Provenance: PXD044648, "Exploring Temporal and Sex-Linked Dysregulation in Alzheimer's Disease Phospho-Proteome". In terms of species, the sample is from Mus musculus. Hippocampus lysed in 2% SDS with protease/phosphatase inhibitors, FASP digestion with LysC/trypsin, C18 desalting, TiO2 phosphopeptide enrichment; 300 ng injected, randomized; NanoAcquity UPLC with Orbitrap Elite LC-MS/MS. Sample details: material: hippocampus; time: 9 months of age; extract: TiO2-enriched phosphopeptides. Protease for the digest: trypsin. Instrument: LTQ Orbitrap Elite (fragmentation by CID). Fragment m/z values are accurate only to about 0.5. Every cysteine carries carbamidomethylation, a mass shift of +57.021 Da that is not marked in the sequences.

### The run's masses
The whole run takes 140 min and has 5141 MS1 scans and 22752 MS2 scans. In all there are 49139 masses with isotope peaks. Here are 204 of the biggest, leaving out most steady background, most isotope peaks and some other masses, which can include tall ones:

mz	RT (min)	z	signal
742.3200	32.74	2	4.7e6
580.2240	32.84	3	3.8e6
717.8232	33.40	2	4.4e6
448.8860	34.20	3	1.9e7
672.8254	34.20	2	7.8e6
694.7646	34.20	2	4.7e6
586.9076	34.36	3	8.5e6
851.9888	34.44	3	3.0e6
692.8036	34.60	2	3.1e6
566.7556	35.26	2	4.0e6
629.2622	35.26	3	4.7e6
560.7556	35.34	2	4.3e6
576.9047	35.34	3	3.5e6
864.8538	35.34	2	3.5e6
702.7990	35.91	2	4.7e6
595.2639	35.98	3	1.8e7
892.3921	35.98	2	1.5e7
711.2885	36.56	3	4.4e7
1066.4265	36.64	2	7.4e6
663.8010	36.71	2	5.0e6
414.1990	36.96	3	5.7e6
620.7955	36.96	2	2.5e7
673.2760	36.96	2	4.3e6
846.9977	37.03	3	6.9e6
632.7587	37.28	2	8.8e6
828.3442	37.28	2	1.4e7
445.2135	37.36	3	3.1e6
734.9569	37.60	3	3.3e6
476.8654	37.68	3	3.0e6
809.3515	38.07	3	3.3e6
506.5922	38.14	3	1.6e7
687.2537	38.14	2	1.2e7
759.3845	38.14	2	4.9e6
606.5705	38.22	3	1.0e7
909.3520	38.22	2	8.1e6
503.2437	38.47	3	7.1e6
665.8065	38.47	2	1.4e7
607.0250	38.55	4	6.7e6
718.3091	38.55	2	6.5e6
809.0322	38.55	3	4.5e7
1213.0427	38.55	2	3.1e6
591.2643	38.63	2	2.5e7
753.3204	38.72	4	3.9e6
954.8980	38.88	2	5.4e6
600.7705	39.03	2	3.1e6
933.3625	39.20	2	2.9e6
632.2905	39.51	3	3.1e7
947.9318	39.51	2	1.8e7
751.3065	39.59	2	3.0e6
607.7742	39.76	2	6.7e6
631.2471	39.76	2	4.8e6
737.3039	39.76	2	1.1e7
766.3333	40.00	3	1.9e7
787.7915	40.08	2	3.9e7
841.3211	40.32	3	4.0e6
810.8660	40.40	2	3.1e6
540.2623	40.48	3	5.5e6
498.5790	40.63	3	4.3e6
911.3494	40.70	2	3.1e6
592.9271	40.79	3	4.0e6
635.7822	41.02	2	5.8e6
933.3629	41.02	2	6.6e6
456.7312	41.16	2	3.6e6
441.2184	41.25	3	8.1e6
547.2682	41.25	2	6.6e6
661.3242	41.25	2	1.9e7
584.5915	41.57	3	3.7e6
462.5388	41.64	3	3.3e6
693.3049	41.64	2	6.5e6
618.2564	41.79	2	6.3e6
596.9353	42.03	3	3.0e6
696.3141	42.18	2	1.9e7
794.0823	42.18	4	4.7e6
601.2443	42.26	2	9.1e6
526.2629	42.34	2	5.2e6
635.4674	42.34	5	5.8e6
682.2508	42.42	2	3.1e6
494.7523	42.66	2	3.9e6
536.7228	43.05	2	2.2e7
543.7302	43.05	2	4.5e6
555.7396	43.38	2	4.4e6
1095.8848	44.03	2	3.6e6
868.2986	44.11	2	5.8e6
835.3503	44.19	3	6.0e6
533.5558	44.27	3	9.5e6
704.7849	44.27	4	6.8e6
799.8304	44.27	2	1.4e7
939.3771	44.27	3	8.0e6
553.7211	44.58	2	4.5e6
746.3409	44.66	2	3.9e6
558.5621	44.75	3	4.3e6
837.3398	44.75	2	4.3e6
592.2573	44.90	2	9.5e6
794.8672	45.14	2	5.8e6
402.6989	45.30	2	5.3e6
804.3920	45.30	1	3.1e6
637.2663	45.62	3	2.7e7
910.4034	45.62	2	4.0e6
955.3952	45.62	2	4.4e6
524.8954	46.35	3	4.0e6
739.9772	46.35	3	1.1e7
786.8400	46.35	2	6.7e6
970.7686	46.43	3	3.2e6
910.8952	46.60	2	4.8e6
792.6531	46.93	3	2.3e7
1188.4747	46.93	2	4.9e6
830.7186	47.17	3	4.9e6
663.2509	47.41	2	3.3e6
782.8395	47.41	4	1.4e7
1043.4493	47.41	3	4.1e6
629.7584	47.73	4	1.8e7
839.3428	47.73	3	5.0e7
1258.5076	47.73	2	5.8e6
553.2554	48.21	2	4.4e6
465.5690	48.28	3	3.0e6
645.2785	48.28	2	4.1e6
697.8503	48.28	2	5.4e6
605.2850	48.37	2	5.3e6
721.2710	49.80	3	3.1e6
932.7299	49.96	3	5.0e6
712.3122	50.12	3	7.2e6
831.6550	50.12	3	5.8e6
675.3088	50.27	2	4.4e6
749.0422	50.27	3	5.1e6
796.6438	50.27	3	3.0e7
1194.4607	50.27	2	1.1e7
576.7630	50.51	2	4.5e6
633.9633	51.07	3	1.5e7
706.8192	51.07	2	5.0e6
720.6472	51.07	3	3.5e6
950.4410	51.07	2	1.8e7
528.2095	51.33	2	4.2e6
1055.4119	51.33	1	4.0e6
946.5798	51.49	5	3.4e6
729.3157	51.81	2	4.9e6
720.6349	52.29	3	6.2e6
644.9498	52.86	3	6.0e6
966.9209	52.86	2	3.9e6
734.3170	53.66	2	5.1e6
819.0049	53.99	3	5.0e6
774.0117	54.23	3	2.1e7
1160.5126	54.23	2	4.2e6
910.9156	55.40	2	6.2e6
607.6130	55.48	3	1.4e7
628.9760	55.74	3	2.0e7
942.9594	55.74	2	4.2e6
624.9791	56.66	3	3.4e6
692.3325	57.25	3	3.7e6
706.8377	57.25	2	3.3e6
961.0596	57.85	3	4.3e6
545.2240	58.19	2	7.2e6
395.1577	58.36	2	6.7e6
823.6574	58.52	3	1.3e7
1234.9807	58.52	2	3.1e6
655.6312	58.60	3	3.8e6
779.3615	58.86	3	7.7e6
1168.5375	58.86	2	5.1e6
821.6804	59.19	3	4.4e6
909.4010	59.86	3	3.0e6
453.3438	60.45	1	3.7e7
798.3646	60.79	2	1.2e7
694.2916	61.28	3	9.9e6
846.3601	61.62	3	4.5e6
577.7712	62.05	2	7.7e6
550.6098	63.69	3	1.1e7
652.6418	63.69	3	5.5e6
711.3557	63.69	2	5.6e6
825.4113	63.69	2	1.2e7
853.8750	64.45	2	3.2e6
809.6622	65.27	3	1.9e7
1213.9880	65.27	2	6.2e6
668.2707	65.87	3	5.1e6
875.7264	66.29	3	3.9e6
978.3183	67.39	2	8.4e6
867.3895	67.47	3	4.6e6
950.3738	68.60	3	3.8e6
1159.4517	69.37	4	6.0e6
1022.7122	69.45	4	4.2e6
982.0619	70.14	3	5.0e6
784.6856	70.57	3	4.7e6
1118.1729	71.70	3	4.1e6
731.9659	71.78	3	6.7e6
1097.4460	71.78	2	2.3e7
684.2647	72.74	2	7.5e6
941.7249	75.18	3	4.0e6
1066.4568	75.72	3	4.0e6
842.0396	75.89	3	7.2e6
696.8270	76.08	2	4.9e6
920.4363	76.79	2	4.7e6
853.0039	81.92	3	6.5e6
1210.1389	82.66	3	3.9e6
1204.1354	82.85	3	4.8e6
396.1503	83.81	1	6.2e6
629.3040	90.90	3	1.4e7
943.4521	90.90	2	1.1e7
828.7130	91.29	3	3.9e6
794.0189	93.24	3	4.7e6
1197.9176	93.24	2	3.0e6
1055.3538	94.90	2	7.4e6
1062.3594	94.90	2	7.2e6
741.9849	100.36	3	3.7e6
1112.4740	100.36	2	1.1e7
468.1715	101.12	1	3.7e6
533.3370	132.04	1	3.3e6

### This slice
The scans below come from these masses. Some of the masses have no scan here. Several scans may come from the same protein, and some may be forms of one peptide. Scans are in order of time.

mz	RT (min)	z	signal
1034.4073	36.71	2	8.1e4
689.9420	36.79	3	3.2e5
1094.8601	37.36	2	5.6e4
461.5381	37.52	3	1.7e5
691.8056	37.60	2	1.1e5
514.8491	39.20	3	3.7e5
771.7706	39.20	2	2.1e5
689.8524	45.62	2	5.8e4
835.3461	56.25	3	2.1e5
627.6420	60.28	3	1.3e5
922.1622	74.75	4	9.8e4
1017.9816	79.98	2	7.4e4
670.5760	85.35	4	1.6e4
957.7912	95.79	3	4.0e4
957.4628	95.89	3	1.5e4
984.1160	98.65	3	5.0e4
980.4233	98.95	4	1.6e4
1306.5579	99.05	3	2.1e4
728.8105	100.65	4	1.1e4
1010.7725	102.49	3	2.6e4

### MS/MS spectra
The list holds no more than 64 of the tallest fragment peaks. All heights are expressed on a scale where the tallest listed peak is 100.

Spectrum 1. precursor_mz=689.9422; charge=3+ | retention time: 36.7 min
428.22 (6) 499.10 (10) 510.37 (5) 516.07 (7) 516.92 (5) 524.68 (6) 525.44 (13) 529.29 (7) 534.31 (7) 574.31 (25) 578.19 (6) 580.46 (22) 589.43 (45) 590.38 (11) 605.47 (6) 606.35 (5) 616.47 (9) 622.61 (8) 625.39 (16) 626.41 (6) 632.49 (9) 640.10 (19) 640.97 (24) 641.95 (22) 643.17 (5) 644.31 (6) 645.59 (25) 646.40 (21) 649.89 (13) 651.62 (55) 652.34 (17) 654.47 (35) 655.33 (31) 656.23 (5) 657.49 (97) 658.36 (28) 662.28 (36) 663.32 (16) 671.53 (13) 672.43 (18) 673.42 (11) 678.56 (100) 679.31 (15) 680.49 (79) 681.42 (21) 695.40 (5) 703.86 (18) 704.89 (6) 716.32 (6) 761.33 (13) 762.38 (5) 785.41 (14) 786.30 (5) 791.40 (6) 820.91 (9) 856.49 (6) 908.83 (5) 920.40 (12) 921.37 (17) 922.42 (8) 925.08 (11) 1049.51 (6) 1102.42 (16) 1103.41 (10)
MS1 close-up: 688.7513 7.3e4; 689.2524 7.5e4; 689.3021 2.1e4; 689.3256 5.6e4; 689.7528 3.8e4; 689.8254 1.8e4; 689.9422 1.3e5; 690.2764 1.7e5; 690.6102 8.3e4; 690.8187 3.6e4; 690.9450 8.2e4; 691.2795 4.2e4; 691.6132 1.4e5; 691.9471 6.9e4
What each peak is: y(4) = 428.22 | y(5) = 499.10 | b(8)^2+ = 510.37 | y(9)^2+ or b(9)-98^2+ = 525.44 | b(9)^2+ = 574.31 | b(10)-98^2+ = 605.47 | y(6)-18 = 644.31 | b(10)^2+ = 654.47 | precursor-98^3+ = 657.49 | y(6) = 662.28 | y(6) isotope = 663.32 | b(11)^2+ = 703.86 | y(7) = 761.33 | y(7) isotope = 762.38 | b(12)^2+ = 785.41 | b(13)^2+ = 820.91 | b(14)^2+ = 856.49 | y(15)^2+ = 908.83 | y(8) = 921.37 | y(8) isotope = 922.42 | b(15)^2+ = 925.08
Best hit: NHRESNS[+79.9663]NQCVYAAHNS, probability 0.90; alternatively NHRES[+79.9663]NSNQCVYAAHNS, probability 0.05
Too few site-determining ions to place the modification firmly.

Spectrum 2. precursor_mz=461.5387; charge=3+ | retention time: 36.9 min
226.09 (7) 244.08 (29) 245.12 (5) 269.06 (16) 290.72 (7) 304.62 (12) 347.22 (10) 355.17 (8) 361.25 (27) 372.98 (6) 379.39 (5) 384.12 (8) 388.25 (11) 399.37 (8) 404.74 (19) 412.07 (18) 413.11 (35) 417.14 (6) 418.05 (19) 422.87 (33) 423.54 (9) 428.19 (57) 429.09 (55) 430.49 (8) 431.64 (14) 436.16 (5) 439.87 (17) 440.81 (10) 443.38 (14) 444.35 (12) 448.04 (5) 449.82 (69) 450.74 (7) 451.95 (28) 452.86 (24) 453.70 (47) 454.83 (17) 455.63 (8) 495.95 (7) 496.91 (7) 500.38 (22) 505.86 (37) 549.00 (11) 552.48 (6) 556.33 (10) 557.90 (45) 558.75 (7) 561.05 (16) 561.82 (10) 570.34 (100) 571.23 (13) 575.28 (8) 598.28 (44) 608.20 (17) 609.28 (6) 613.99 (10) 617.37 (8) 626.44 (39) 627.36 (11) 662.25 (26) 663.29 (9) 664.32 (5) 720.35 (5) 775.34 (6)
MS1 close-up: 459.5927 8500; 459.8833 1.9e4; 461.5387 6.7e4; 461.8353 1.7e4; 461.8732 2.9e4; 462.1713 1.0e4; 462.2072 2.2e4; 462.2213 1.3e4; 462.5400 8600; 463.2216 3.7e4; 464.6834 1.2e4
What each peak is: y(2)-18 = 226.09 | y(2) = 244.08 | b(2) = 269.06 | b(5)^2+ = 304.62 | y(3)-18 = 355.17 | b(6)^2+ = 361.25 | b(3) = 384.12 | y(7)^2+ = 388.25 | b(7)^2+ = 404.74 | b(11)^3+ = 413.11 | y(11)^3+ = 418.05 | y(9)^2+ = 500.38 | b(9)^2+ = 505.86 | y(10)^2+ = 557.90 | b(10)^2+ = 570.34 | y(5) = 575.28 | b(5) = 608.20 | b(5) isotope = 609.28 | y(11)^2+ = 626.44 | y(6) = 662.25 | y(6) isotope = 663.29 | y(7) = 775.34
Best hit: MHDSHLSSDEPK, probability 0.99

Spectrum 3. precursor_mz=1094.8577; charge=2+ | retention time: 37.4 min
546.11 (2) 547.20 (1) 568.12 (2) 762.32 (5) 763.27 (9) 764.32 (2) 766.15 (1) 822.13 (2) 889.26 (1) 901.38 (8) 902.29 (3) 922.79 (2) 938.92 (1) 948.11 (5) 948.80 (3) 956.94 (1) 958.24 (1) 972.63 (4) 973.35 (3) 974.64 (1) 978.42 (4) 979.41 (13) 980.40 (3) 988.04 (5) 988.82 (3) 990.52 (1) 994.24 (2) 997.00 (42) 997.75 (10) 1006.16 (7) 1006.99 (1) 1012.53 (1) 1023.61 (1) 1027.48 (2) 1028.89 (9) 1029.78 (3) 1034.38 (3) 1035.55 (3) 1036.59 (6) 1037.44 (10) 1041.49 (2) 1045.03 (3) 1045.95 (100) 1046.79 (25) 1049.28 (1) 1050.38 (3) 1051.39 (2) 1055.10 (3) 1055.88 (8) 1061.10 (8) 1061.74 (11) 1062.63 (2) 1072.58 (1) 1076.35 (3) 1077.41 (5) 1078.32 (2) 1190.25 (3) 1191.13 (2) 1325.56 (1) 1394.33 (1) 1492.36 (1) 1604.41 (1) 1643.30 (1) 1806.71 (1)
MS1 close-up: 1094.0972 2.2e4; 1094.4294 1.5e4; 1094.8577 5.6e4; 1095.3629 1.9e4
What each peak is: b(4) = 568.12 | y(15)-98^2+ = 762.32 | b(6)-98 = 766.15 | y(9) = 901.38 | y(9) isotope = 902.29 | y(11)-98 = 1041.49 | precursor-98^2+ = 1045.95 | b(8) = 1050.38 | b(8) isotope = 1051.39 | b(10)-98 = 1190.25 | b(10)-98 isotope = 1191.13
Best hit: RES[+79.9663]DES[+79.9663]GES[+79.9663]APEEGGEGAR, probability 0.80

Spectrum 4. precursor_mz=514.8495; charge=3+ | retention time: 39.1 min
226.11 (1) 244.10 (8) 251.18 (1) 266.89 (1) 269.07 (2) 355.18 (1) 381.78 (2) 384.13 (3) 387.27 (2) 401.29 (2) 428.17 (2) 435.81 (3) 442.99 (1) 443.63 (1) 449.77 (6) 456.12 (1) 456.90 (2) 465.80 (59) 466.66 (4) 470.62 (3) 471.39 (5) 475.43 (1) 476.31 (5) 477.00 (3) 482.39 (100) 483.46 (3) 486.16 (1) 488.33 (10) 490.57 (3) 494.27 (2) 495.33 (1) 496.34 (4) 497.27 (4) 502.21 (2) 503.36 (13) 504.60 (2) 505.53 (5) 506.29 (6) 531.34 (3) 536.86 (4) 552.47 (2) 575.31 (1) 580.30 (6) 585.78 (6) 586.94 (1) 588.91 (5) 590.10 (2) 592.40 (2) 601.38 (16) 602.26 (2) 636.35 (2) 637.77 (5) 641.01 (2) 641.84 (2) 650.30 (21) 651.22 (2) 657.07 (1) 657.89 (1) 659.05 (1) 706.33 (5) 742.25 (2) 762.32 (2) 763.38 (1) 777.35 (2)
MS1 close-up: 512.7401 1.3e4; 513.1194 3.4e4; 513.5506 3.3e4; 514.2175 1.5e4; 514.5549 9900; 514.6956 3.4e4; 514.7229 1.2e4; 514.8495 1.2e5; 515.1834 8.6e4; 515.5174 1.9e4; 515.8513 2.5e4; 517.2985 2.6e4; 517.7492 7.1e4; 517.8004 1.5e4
Compared with scan 2, the neutral mass is about 159.93 Da heavier. Recurring here: that scan's b(2), b(3) and y(2). Moved by the same mass, divided by the ion's charge: scan 2's b(9)^2+ to 585.78, b(10)^2+ to 650.30, y(9)^2+ to 580.30, y(10)^2+ to 637.77, y(11)^2+ to 706.33.
What each peak is: y(2) = 244.10 | b(2) = 269.07 | b(3) = 384.13 | b(7)-98^2+ = 435.81 | precursor-98^3+ = 482.39 | y(4) = 488.33 | y(9)-98^2+ = 531.34 | b(9)-98^2+ = 536.86 | y(9)^2+ = 580.30 | b(9)^2+ = 585.78 | y(10)-98^2+ = 588.91 | b(10)-98^2+ = 601.38 | y(10)^2+ = 637.77 | b(10)^2+ = 650.30 | y(11)^2+ = 706.33
Best hit: MHDS[+79.9663]HLS[+79.9663]SDEPK, probability 0.90; alternatively MHDS[+79.9663]HLSS[+79.9663]DEPK, probability 0.05
Too few site-determining ions to place the modification firmly.

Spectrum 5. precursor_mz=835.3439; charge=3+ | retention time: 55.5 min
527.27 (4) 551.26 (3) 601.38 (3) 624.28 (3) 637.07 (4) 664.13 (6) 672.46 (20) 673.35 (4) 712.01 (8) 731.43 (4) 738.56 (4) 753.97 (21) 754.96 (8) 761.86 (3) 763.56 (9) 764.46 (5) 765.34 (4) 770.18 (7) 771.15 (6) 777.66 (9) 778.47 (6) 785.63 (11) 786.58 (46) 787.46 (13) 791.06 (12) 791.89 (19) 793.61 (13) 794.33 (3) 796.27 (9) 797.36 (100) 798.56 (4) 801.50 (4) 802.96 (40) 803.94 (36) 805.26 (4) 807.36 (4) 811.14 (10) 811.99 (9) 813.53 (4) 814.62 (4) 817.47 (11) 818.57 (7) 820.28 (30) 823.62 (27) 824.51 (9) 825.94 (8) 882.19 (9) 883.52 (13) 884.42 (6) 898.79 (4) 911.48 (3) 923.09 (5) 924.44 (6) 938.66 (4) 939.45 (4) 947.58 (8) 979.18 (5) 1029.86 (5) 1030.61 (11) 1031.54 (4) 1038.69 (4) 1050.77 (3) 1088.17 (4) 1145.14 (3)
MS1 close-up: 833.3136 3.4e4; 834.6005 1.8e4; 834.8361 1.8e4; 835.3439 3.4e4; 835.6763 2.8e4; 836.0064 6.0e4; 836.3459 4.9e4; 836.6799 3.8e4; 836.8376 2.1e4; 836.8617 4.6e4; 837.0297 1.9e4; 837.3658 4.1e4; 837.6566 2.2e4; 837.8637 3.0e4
What each peak is: y(4) = 551.26 | b(12)-18^2+ = 672.46 | y(6) or y(19)^3+ = 763.56 | y(13)^2+ = 793.61 | precursor-98^3+ = 802.96 | b(7) = 820.28 | y(15)^2+ = 923.09
Best hit: ESNSNQCVYAAHNS[+79.9663]VVIDECK, probability 0.70; alternatively ESNS[+79.9663]NQCVYAAHNSVVIDECK, probability 0.15; alternatively ES[+79.9663]NSNQCVYAAHNSVVIDECK, probability 0.05
Too few site-determining ions to place the modification firmly.

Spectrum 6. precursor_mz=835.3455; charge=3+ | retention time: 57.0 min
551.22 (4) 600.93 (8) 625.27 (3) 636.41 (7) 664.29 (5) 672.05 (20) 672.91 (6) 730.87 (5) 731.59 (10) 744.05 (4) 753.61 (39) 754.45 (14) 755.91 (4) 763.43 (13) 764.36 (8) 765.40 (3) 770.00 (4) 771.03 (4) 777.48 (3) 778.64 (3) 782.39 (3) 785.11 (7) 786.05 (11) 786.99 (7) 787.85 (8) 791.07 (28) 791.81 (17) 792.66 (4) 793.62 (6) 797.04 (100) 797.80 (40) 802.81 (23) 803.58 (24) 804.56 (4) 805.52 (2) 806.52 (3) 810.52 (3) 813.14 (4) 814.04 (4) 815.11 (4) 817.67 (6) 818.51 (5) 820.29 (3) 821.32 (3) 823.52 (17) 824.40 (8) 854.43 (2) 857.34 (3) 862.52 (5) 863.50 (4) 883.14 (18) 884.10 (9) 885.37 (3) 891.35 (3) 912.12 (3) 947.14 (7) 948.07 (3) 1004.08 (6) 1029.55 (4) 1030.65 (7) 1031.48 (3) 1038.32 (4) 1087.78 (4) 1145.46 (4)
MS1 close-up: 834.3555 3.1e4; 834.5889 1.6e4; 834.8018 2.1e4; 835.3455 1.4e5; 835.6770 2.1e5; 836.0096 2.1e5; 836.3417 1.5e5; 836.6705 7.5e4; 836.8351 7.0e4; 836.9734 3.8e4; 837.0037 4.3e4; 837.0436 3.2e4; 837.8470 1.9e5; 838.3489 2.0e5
What each peak is: y(4) = 551.22 | y(5) = 664.29 | y(12)^2+ = 672.05 | y(13)^2+ = 753.61 | y(6) = 763.43 | y(6) isotope = 764.36 | y(15)^2+ or b(7)-17 = 883.14
Best hit: ESNS[+79.9663]NQCVYAAHNSVVIDECK, probability 0.70; alternatively ES[+79.9663]NSNQCVYAAHNSVVIDECK, probability 0.30
Too few site-determining ions to place the modification firmly.

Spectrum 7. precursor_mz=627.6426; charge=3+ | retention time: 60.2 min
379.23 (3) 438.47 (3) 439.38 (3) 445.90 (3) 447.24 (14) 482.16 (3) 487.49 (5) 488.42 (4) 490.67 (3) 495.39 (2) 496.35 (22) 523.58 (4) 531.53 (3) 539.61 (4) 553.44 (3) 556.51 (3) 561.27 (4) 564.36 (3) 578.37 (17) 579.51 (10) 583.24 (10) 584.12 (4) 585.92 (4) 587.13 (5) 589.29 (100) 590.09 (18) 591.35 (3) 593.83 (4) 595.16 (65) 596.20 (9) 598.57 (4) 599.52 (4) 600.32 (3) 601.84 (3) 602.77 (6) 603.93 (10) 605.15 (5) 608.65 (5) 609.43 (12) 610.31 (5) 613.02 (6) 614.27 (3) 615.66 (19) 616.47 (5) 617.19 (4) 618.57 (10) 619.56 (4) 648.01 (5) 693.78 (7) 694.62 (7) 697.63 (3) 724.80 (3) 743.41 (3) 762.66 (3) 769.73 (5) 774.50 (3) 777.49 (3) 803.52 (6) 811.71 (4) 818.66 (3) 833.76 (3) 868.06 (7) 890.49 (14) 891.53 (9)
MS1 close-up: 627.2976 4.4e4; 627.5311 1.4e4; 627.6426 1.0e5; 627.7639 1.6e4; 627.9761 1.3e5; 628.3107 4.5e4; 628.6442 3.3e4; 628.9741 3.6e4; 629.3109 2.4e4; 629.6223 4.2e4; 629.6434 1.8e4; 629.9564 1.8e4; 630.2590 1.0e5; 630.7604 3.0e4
What each peak is: b(9)^2+ = 496.35 | b(11)^2+ = 583.24 | precursor-98^3+ = 595.16 | y(12)^2+ = 615.66 | y(7) = 803.52 | y(8) = 890.49 | y(8) isotope = 891.53
Best hit: RQAQS[+79.9663]PSGVSSEVEVLK, probability 0.90; alternatively RQAQSPS[+79.9663]GVSSEVEVLK, probability 0.05
Too few site-determining ions to place the modification firmly.

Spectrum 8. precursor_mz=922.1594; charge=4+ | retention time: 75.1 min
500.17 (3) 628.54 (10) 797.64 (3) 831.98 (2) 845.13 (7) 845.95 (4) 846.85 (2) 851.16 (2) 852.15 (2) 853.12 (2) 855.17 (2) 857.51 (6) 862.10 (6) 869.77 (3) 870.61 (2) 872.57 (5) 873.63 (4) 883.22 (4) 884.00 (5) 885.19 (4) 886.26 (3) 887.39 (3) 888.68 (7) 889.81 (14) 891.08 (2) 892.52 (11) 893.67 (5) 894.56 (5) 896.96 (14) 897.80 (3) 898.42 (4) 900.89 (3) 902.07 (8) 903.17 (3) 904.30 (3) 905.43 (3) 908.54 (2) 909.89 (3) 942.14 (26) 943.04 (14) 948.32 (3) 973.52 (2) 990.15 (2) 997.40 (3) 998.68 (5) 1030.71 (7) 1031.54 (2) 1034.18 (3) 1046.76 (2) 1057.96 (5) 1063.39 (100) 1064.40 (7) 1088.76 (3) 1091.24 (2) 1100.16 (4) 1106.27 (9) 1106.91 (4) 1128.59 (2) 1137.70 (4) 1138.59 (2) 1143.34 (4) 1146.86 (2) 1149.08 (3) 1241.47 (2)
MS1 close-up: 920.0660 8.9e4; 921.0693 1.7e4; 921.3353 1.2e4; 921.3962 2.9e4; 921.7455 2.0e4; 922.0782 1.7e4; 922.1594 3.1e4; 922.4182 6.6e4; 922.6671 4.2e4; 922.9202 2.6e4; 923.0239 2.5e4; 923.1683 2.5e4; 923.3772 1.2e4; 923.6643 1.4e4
What each peak is: no assignments
Best hit: not identified

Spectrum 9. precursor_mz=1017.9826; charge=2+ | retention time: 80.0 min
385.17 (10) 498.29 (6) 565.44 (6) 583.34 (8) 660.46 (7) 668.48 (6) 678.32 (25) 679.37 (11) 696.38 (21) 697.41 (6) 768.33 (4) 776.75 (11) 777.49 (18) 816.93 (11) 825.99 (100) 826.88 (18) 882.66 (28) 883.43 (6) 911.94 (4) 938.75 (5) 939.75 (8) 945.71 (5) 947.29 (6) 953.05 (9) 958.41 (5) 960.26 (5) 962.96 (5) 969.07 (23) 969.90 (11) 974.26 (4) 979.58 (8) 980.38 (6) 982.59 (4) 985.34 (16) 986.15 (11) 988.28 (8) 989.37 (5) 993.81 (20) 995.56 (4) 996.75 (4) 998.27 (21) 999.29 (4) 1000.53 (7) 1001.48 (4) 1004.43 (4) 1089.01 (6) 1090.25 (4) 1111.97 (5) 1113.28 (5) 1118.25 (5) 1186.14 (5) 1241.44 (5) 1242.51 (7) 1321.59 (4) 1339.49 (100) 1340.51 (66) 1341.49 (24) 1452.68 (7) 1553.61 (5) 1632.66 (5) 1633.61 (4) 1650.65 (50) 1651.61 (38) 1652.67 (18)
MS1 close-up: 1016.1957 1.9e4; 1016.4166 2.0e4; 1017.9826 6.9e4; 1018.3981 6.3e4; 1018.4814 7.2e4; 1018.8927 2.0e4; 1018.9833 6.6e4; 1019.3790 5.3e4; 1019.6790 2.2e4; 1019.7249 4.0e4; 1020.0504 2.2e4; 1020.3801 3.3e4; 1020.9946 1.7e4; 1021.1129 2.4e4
What each peak is: b(4) = 385.17 | b(6)-18 = 565.44 | b(6) = 583.34 | a(7) = 668.48 | b(7)-18 = 678.32 | b(7)-18 isotope = 679.37 | b(7) = 696.38 | b(7) isotope = 697.41 | y(6) = 768.33 | y(13)^2+ = 777.49 | y(14)-18^2+ = 816.93 | y(14)^2+ = 825.99 | y(15)^2+ = 882.66 | precursor-98^2+ = 969.07 | a(10) = 995.56 | y(9) = 1113.28 | y(11)-98 = 1241.44 | y(10) = 1242.51 | y(11)-18 = 1321.59 | y(11) = 1339.49 | y(11) isotope = 1340.51 | y(12) = 1452.68 | y(13) = 1553.61 | y(14)-18 = 1632.66 | y(14) = 1650.65 | y(14) isotope = 1651.61
Best hit: SALLPTIPETEDEIS[+79.9663]PDK, probability 0.99

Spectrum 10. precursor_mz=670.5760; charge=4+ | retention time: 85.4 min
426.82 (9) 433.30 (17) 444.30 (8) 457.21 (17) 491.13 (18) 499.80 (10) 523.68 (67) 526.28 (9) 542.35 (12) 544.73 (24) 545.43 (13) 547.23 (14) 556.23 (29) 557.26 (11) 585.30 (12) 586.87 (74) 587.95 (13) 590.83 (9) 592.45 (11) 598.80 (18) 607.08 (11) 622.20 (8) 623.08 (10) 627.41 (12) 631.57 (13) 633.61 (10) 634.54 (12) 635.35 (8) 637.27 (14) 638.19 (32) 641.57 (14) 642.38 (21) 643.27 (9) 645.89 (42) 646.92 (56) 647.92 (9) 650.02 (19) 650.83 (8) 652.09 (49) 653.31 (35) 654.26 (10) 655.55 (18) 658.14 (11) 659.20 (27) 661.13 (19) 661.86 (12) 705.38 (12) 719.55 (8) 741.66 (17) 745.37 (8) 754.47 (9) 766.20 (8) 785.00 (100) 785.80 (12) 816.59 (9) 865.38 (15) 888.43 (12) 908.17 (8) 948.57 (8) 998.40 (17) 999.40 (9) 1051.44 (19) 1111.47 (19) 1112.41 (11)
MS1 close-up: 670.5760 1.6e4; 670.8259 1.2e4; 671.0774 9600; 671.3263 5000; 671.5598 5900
What each peak is: b(5) = 457.21 | y(5) = 585.30 | y(10)^2+ = 586.87 | precursor-98^4+ = 645.89 | b(15)^2+ = 754.47 | y(6) = 766.20 | y(14)^2+ = 785.00 | y(7) = 865.38 | b(18)^2+ = 908.17 | b(19)-18^2+ = 948.57 | b(10) = 998.40 | b(10) isotope = 999.40 | b(11) = 1111.47 | b(11) isotope = 1112.41
Best hit: GTGLQPGEEELPDIAPPLVT[+79.9663]PDEPK, probability 0.90

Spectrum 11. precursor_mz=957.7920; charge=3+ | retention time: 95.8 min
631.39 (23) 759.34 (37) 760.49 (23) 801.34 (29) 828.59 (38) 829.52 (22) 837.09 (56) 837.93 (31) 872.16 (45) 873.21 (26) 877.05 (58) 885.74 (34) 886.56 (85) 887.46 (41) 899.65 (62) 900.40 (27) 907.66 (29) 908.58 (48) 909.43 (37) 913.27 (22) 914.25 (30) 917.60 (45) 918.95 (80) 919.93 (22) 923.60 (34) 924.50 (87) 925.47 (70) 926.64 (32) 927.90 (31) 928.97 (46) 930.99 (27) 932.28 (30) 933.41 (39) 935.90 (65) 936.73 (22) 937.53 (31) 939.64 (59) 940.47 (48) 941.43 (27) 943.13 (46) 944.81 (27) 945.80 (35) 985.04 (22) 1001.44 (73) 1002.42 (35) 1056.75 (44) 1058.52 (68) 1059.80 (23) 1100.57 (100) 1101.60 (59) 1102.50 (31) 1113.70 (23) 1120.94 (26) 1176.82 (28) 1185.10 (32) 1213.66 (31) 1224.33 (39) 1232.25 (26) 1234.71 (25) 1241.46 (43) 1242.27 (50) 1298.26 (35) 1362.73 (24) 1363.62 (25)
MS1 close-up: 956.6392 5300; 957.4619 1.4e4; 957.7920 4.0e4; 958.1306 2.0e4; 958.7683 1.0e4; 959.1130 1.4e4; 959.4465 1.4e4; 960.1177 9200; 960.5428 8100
What each peak is: y(5) = 631.39 | y(6) = 759.34 | y(6) isotope = 760.49 | b(16)-98^2+ = 837.09 | b(16)^2+ = 885.74 | y(16)^2+ = 930.99 | y(8) = 1001.44 | y(8) isotope = 1002.42 | b(19)^2+ = 1056.75 | y(9) = 1100.57 | y(9) isotope = 1101.60 | b(20)^2+ = 1120.94 | b(21)^2+ = 1185.10 | y(10) = 1213.66 | b(22)^2+ = 1241.46 | b(23)^2+ = 1298.26 | b(24)^2+ = 1362.73
Best hit: RLSNGS[+79.9663]IDSTDDTSQIVELQELLEK with an M+1 precursor, probability 0.40; alternatively RLS[+79.9663]NGSIDSTDDTSQIVELQELLEK with an M+1 precursor, probability 0.30; alternatively RLSNGSIDS[+79.9663]TDDTSQIVELQELLEK with an M+1 precursor, probability 0.10; alternatively RLSN[+0.9840]GSIDS[+79.9663]TDDTSQIVELQELLEK, probability 0.05

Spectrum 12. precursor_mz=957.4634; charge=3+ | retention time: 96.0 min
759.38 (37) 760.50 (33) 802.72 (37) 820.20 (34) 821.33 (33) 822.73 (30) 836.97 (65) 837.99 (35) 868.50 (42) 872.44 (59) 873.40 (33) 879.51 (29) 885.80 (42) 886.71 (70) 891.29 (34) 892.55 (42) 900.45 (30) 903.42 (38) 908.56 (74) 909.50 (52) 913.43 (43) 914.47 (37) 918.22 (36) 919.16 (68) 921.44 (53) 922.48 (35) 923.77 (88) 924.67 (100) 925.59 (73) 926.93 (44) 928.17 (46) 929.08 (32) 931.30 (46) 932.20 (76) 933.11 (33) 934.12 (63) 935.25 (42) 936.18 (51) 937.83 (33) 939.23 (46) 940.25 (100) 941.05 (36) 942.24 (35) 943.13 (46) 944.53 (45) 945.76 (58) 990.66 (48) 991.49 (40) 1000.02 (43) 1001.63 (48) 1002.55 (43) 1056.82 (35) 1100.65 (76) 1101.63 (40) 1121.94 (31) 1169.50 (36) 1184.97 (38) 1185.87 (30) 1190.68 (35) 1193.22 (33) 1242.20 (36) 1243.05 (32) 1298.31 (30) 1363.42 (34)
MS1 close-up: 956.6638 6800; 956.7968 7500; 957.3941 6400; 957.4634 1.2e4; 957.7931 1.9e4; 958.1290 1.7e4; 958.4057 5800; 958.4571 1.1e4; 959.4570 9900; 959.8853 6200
What each peak is: y(6) = 759.38 | y(14)^2+ = 822.73 | y(7) = 872.44 | y(7) isotope = 873.40 | y(16)^2+ = 931.30 | b(18)^2+ = 1000.02 | y(8) = 1001.63 | b(19)^2+ = 1056.82 | y(9) = 1100.65 | y(9) isotope = 1101.63 | b(23)^2+ = 1298.31
Best hit: RLSNGS[+79.9663]IDSTDDTSQIVELQELLEK, probability 0.30; alternatively RLS[+79.9663]NGSIDSTDDTSQIVELQELLEK, probability 0.25; alternatively RLSNGSIDS[+79.9663]TDDTSQIVELQELLEK, probability 0.15; alternatively RLSNGSIDSTDDTS[+79.9663]QIVELQELLEK, probability 0.10
Too few site-determining ions to place the modification firmly.

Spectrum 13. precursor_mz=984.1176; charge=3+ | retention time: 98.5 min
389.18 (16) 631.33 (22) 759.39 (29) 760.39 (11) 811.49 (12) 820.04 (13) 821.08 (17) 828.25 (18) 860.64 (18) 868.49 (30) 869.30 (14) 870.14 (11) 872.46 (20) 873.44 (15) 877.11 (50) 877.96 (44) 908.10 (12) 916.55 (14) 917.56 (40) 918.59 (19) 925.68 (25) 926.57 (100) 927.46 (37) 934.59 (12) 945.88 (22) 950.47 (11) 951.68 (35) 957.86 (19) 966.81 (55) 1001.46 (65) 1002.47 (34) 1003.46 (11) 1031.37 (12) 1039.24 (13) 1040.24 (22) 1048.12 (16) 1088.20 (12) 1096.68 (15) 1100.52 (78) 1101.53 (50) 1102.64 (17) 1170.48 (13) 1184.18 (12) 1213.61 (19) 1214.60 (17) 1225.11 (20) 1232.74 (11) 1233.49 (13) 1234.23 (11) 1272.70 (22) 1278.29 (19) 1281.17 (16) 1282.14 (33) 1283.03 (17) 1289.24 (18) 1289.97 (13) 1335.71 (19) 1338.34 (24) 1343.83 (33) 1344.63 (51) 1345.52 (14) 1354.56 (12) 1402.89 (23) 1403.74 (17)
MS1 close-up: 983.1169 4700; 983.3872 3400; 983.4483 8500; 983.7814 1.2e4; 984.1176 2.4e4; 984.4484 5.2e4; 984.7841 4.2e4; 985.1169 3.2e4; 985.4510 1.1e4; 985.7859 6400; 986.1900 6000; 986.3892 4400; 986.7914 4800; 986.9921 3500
What each peak is: y(3) = 389.18 | y(5) = 631.33 | y(6) = 759.39 | y(6) isotope = 760.39 | y(7) = 872.46 | b(16)-98^2+ = 877.11 | b(17)-98^2+ = 926.57 | precursor-98^3+ = 951.68 | y(8) = 1001.46 | y(8) isotope = 1002.47 | b(19)^2+ = 1096.68 | y(9) = 1100.52 | y(9) isotope = 1101.53 | y(10) = 1213.61 | y(10) isotope = 1214.60 | b(21)^2+ = 1225.11 | b(22)-98^2+ = 1232.74 | b(22)-18^2+ = 1272.70 | b(23)-98^2+ = 1289.24 | b(23)^2+ = 1338.34 | b(24)^2+ = 1402.89
Best hit: RLS[+79.9663]NGS[+79.9663]IDSTDDTSQIVELQELLEK, probability 0.25; alternatively RLSNGS[+79.9663]IDS[+79.9663]TDDTSQIVELQELLEK, probability 0.10; alternatively RLSNGS[+79.9663]IDSTDDTS[+79.9663]QIVELQELLEK, probability 0.10; alternatively RLSNGSIDS[+79.9663]TDDTS[+79.9663]QIVELQELLEK, probability 0.10
Too few site-determining ions to place the modification firmly.

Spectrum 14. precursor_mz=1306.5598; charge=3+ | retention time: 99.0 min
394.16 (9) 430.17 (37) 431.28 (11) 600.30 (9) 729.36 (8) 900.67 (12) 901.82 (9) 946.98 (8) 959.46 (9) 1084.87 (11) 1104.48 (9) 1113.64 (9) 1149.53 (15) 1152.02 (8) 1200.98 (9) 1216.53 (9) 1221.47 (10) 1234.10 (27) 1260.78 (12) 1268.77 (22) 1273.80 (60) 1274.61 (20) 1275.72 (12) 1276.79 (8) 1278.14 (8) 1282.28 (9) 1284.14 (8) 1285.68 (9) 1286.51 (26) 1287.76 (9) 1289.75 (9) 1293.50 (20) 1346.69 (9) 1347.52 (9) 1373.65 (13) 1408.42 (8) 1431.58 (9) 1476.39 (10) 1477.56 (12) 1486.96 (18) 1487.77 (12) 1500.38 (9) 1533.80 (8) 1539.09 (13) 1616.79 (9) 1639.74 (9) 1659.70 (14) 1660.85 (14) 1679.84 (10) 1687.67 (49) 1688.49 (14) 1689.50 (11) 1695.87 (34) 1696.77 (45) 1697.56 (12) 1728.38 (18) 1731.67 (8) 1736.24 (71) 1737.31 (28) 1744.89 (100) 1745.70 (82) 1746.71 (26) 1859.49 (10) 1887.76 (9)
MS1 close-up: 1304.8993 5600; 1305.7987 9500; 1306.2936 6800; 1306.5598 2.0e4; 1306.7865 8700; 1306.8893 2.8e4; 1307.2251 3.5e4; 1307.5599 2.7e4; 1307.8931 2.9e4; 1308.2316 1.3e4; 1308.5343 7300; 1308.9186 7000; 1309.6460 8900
What each peak is: y(4) = 430.17 | y(4) isotope = 431.28 | y(6) = 600.30 | y(7) = 729.36 | y(10) = 1104.48 | y(20)^2+ = 1152.02 | y(21)^2+ = 1216.53 | b(21)^2+ = 1221.47 | precursor-98^3+ = 1273.80 | b(22)^2+ = 1286.51 | y(23)^2+ = 1346.69 | b(12) = 1373.65 | y(25)^2+ = 1477.56 | b(26)^2+ = 1539.09 | b(28)^2+ = 1659.70 | b(30)-98^2+ = 1695.87 | b(30)^2+ = 1744.89 | y(16) = 1887.76
Best hit: RPPGDVLETFNFLENADDS[+79.9663]DEEENDM[+15.9949]IEGIPEGK, probability 0.90

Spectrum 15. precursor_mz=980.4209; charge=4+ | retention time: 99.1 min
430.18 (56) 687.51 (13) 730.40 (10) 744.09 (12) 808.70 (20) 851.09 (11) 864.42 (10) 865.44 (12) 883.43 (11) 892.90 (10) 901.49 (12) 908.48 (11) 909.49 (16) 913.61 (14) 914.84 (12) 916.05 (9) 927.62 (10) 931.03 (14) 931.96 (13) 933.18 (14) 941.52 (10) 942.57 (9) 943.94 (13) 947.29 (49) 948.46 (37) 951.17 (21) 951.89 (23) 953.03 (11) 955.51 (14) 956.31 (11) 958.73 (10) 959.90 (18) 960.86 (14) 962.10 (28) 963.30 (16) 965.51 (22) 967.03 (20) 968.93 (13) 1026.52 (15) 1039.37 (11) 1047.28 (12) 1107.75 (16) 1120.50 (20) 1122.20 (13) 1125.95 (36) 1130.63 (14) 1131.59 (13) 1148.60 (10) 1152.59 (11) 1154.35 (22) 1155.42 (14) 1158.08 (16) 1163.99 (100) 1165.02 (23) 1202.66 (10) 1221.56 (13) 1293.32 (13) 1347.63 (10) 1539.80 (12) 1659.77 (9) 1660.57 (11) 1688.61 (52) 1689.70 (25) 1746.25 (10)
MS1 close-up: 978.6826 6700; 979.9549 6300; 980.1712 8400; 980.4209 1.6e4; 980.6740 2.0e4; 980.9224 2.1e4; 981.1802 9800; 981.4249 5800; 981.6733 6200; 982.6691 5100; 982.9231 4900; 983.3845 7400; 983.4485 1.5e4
What each peak is: y(4) = 430.18 | b(12)^2+ = 687.51 | b(13)^2+ = 744.09 | b(14)^2+ = 808.70 | b(8) = 864.42 | b(15)^2+ = 865.44 | b(17)^2+ = 958.73 | b(9) = 965.51 | b(21)^2+ = 1221.56 | y(12) = 1347.63 | b(28)^2+ = 1659.77 | b(29)^2+ = 1688.61
Best hit: RPPGDVLETFNFLENADDS[+79.9663]DEEENDM[+15.9949]IEGIPEGK with an M+1 precursor, probability 0.80

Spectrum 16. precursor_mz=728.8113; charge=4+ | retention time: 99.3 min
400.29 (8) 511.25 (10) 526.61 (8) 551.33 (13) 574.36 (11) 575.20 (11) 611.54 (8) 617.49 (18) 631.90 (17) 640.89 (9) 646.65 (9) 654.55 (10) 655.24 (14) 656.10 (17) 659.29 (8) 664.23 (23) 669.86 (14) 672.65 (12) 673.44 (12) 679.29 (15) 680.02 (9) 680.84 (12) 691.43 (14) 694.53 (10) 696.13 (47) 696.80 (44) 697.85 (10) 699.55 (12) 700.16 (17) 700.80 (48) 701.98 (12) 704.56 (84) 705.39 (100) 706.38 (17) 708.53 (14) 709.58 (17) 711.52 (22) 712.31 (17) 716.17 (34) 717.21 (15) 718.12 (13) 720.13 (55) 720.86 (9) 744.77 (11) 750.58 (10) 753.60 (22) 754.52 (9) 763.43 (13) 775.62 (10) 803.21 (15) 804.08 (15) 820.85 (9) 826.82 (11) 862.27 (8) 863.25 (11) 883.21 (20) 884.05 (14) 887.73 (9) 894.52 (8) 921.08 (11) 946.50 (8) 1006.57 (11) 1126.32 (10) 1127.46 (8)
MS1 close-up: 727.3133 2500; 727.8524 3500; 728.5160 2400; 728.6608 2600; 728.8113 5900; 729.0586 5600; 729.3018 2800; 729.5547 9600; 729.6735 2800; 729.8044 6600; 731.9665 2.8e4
What each peak is: y(4) = 551.33 | b(9)^2+ = 574.36 | y(5) = 664.23 | precursor-98^4+ = 704.56 | y(13)^2+ = 753.60 | y(6) = 763.43 | y(14)^2+ = 803.21 | b(13)^2+ = 820.85 | y(7) = 862.27 | y(15)^2+ = 883.21
Best hit: NHRESNS[+79.9663]NQCVYAAHNSVVIDECK with an M+1 precursor, probability 0.20; alternatively N[+0.9840]HRESNS[+79.9663]NQCVYAAHNSVVIDECK, probability 0.15; alternatively NHRES[+79.9663]NSNQCVYAAHNSVVIDECK with an M+1 precursor, probability 0.10; alternatively NHRESNS[+79.9663]N[+0.9840]QCVYAAHNSVVIDECK, probability 0.10

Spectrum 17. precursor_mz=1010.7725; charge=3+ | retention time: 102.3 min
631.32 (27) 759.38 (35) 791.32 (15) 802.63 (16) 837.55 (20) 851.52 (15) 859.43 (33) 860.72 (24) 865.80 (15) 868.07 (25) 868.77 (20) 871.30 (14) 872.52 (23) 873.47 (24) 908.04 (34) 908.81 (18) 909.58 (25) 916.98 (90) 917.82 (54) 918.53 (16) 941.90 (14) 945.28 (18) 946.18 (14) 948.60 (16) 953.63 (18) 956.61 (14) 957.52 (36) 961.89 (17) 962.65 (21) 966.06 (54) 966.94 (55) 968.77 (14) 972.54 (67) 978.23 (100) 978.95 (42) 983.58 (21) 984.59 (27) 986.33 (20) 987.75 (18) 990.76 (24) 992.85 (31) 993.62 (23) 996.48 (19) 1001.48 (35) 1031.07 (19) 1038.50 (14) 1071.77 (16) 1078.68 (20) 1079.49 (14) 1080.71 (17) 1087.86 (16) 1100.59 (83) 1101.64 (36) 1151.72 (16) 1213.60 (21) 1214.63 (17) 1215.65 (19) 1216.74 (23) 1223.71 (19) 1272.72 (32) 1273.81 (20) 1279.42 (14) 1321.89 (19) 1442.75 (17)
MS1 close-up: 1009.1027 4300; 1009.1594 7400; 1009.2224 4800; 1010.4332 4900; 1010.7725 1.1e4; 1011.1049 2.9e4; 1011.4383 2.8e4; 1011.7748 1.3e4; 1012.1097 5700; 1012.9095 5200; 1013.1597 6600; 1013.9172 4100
What each peak is: y(5) = 631.32 | y(6) = 759.38 | b(7)-17 = 791.32 | y(7) = 872.52 | b(15)^2+ = 909.58 | b(16)-98^2+ = 916.98 | b(16)^2+ = 966.06 | precursor-98^3+ = 978.23 | y(8) = 1001.48 | b(18)-98^2+ = 1031.07 | y(9) = 1100.59 | y(9) isotope = 1101.64 | b(20)-98^2+ = 1151.72 | y(10) = 1213.60 | y(10) isotope = 1214.63 | b(22)-98^2+ = 1272.72 | b(24)^2+ = 1442.75
Best hit: RLSNGS[+79.9663]IDS[+79.9663]TDDTS[+79.9663]QIVELQELLEK, probability 0.10; alternatively RLS[+79.9663]NGSIDS[+79.9663]TDDTS[+79.9663]QIVELQELLEK, probability 0.05; alternatively RLS[+79.9663]NGS[+79.9663]IDSTDDTS[+79.9663]QIVELQELLEK, probability 0.05; alternatively RLS[+79.9663]NGS[+79.9663]IDS[+79.9663]TDDTSQIVELQELLEK, probability 0.05
Too few site-determining ions to place the modification firmly.

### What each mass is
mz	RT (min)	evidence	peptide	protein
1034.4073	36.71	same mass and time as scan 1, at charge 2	NHRESNS[+79.9663]NQCVYAAHNS (site uncertain)	Slc1a2
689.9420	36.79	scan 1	NHRESNS[+79.9663]NQCVYAAHNS (site uncertain)	Slc1a2
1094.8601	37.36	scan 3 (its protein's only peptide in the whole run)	RES[+79.9663]DES[+79.9663]GES[+79.9663]APEEGGEGAR (uncertain)	Atg9a, if the peptide is right (rests on one peptide)
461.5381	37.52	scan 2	MHDSHLSSDEPK	Slc1a2
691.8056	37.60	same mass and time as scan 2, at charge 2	MHDSHLSSDEPK	Slc1a2
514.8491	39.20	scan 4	MHDS[+79.9663]HLS[+79.9663]SDEPK (site uncertain)	Slc1a2
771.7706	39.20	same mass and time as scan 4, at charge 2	MHDS[+79.9663]HLS[+79.9663]SDEPK (site uncertain)	Slc1a2
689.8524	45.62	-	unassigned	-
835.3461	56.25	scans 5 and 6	ESNSNQCVYAAHNS[+79.9663]VVIDECK (site uncertain)	Slc1a2
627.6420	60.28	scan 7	RQAQS[+79.9663]PSGVSSEVEVLK (site uncertain)	Ppfia2
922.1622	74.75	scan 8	unassigned	-
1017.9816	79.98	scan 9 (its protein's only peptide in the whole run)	SALLPTIPETEDEIS[+79.9663]PDK	Crbn (rests on one peptide)
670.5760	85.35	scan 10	GTGLQPGEEELPDIAPPLVT[+79.9663]PDEPK	Usp5
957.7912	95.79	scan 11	RLSNGS[+79.9663]IDSTDDTSQIVELQELLEK with an M+1 precursor (modification uncertain)	Ppfia2
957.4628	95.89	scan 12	RLSNGS[+79.9663]IDSTDDTSQIVELQELLEK (only a guess)	Ppfia2, if the peptide is right
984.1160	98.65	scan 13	RLS[+79.9663]NGS[+79.9663]IDSTDDTSQIVELQELLEK (only a guess)	Ppfia2, if the peptide is right
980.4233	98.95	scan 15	RPPGDVLETFNFLENADDS[+79.9663]DEEENDM[+15.9949]IEGIPEGK with an M+1 precursor (uncertain)	Strn3, if the peptide is right
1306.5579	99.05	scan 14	RPPGDVLETFNFLENADDS[+79.9663]DEEENDM[+15.9949]IEGIPEGK	Strn3
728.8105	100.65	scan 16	NHRESNS[+79.9663]NQCVYAAHNSVVIDECK with an M+1 precursor (only a guess)	Slc1a2, if the peptide is right
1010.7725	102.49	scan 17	RLSNGS[+79.9663]IDS[+79.9663]TDDTS[+79.9663]QIVELQELLEK (only a guess)	Ppfia2, if the peptide is right

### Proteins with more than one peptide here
- Scans 1, 2, 4, 5 and 6: 3 peptides of Excitatory amino acid transporter 2 (Slc1a2, P43006). These scans cover residues 18-29 and 526-549 of its 572 residues. Scan 16 may belong here too.
- Scans 7 and 11: 2 peptides of Liprin-alpha-2 (Ppfia2, Q8BSS9). These scans cover residues 159-175 and 255-279 of its 1257 residues. Scans 12, 13 and 17 may belong here too.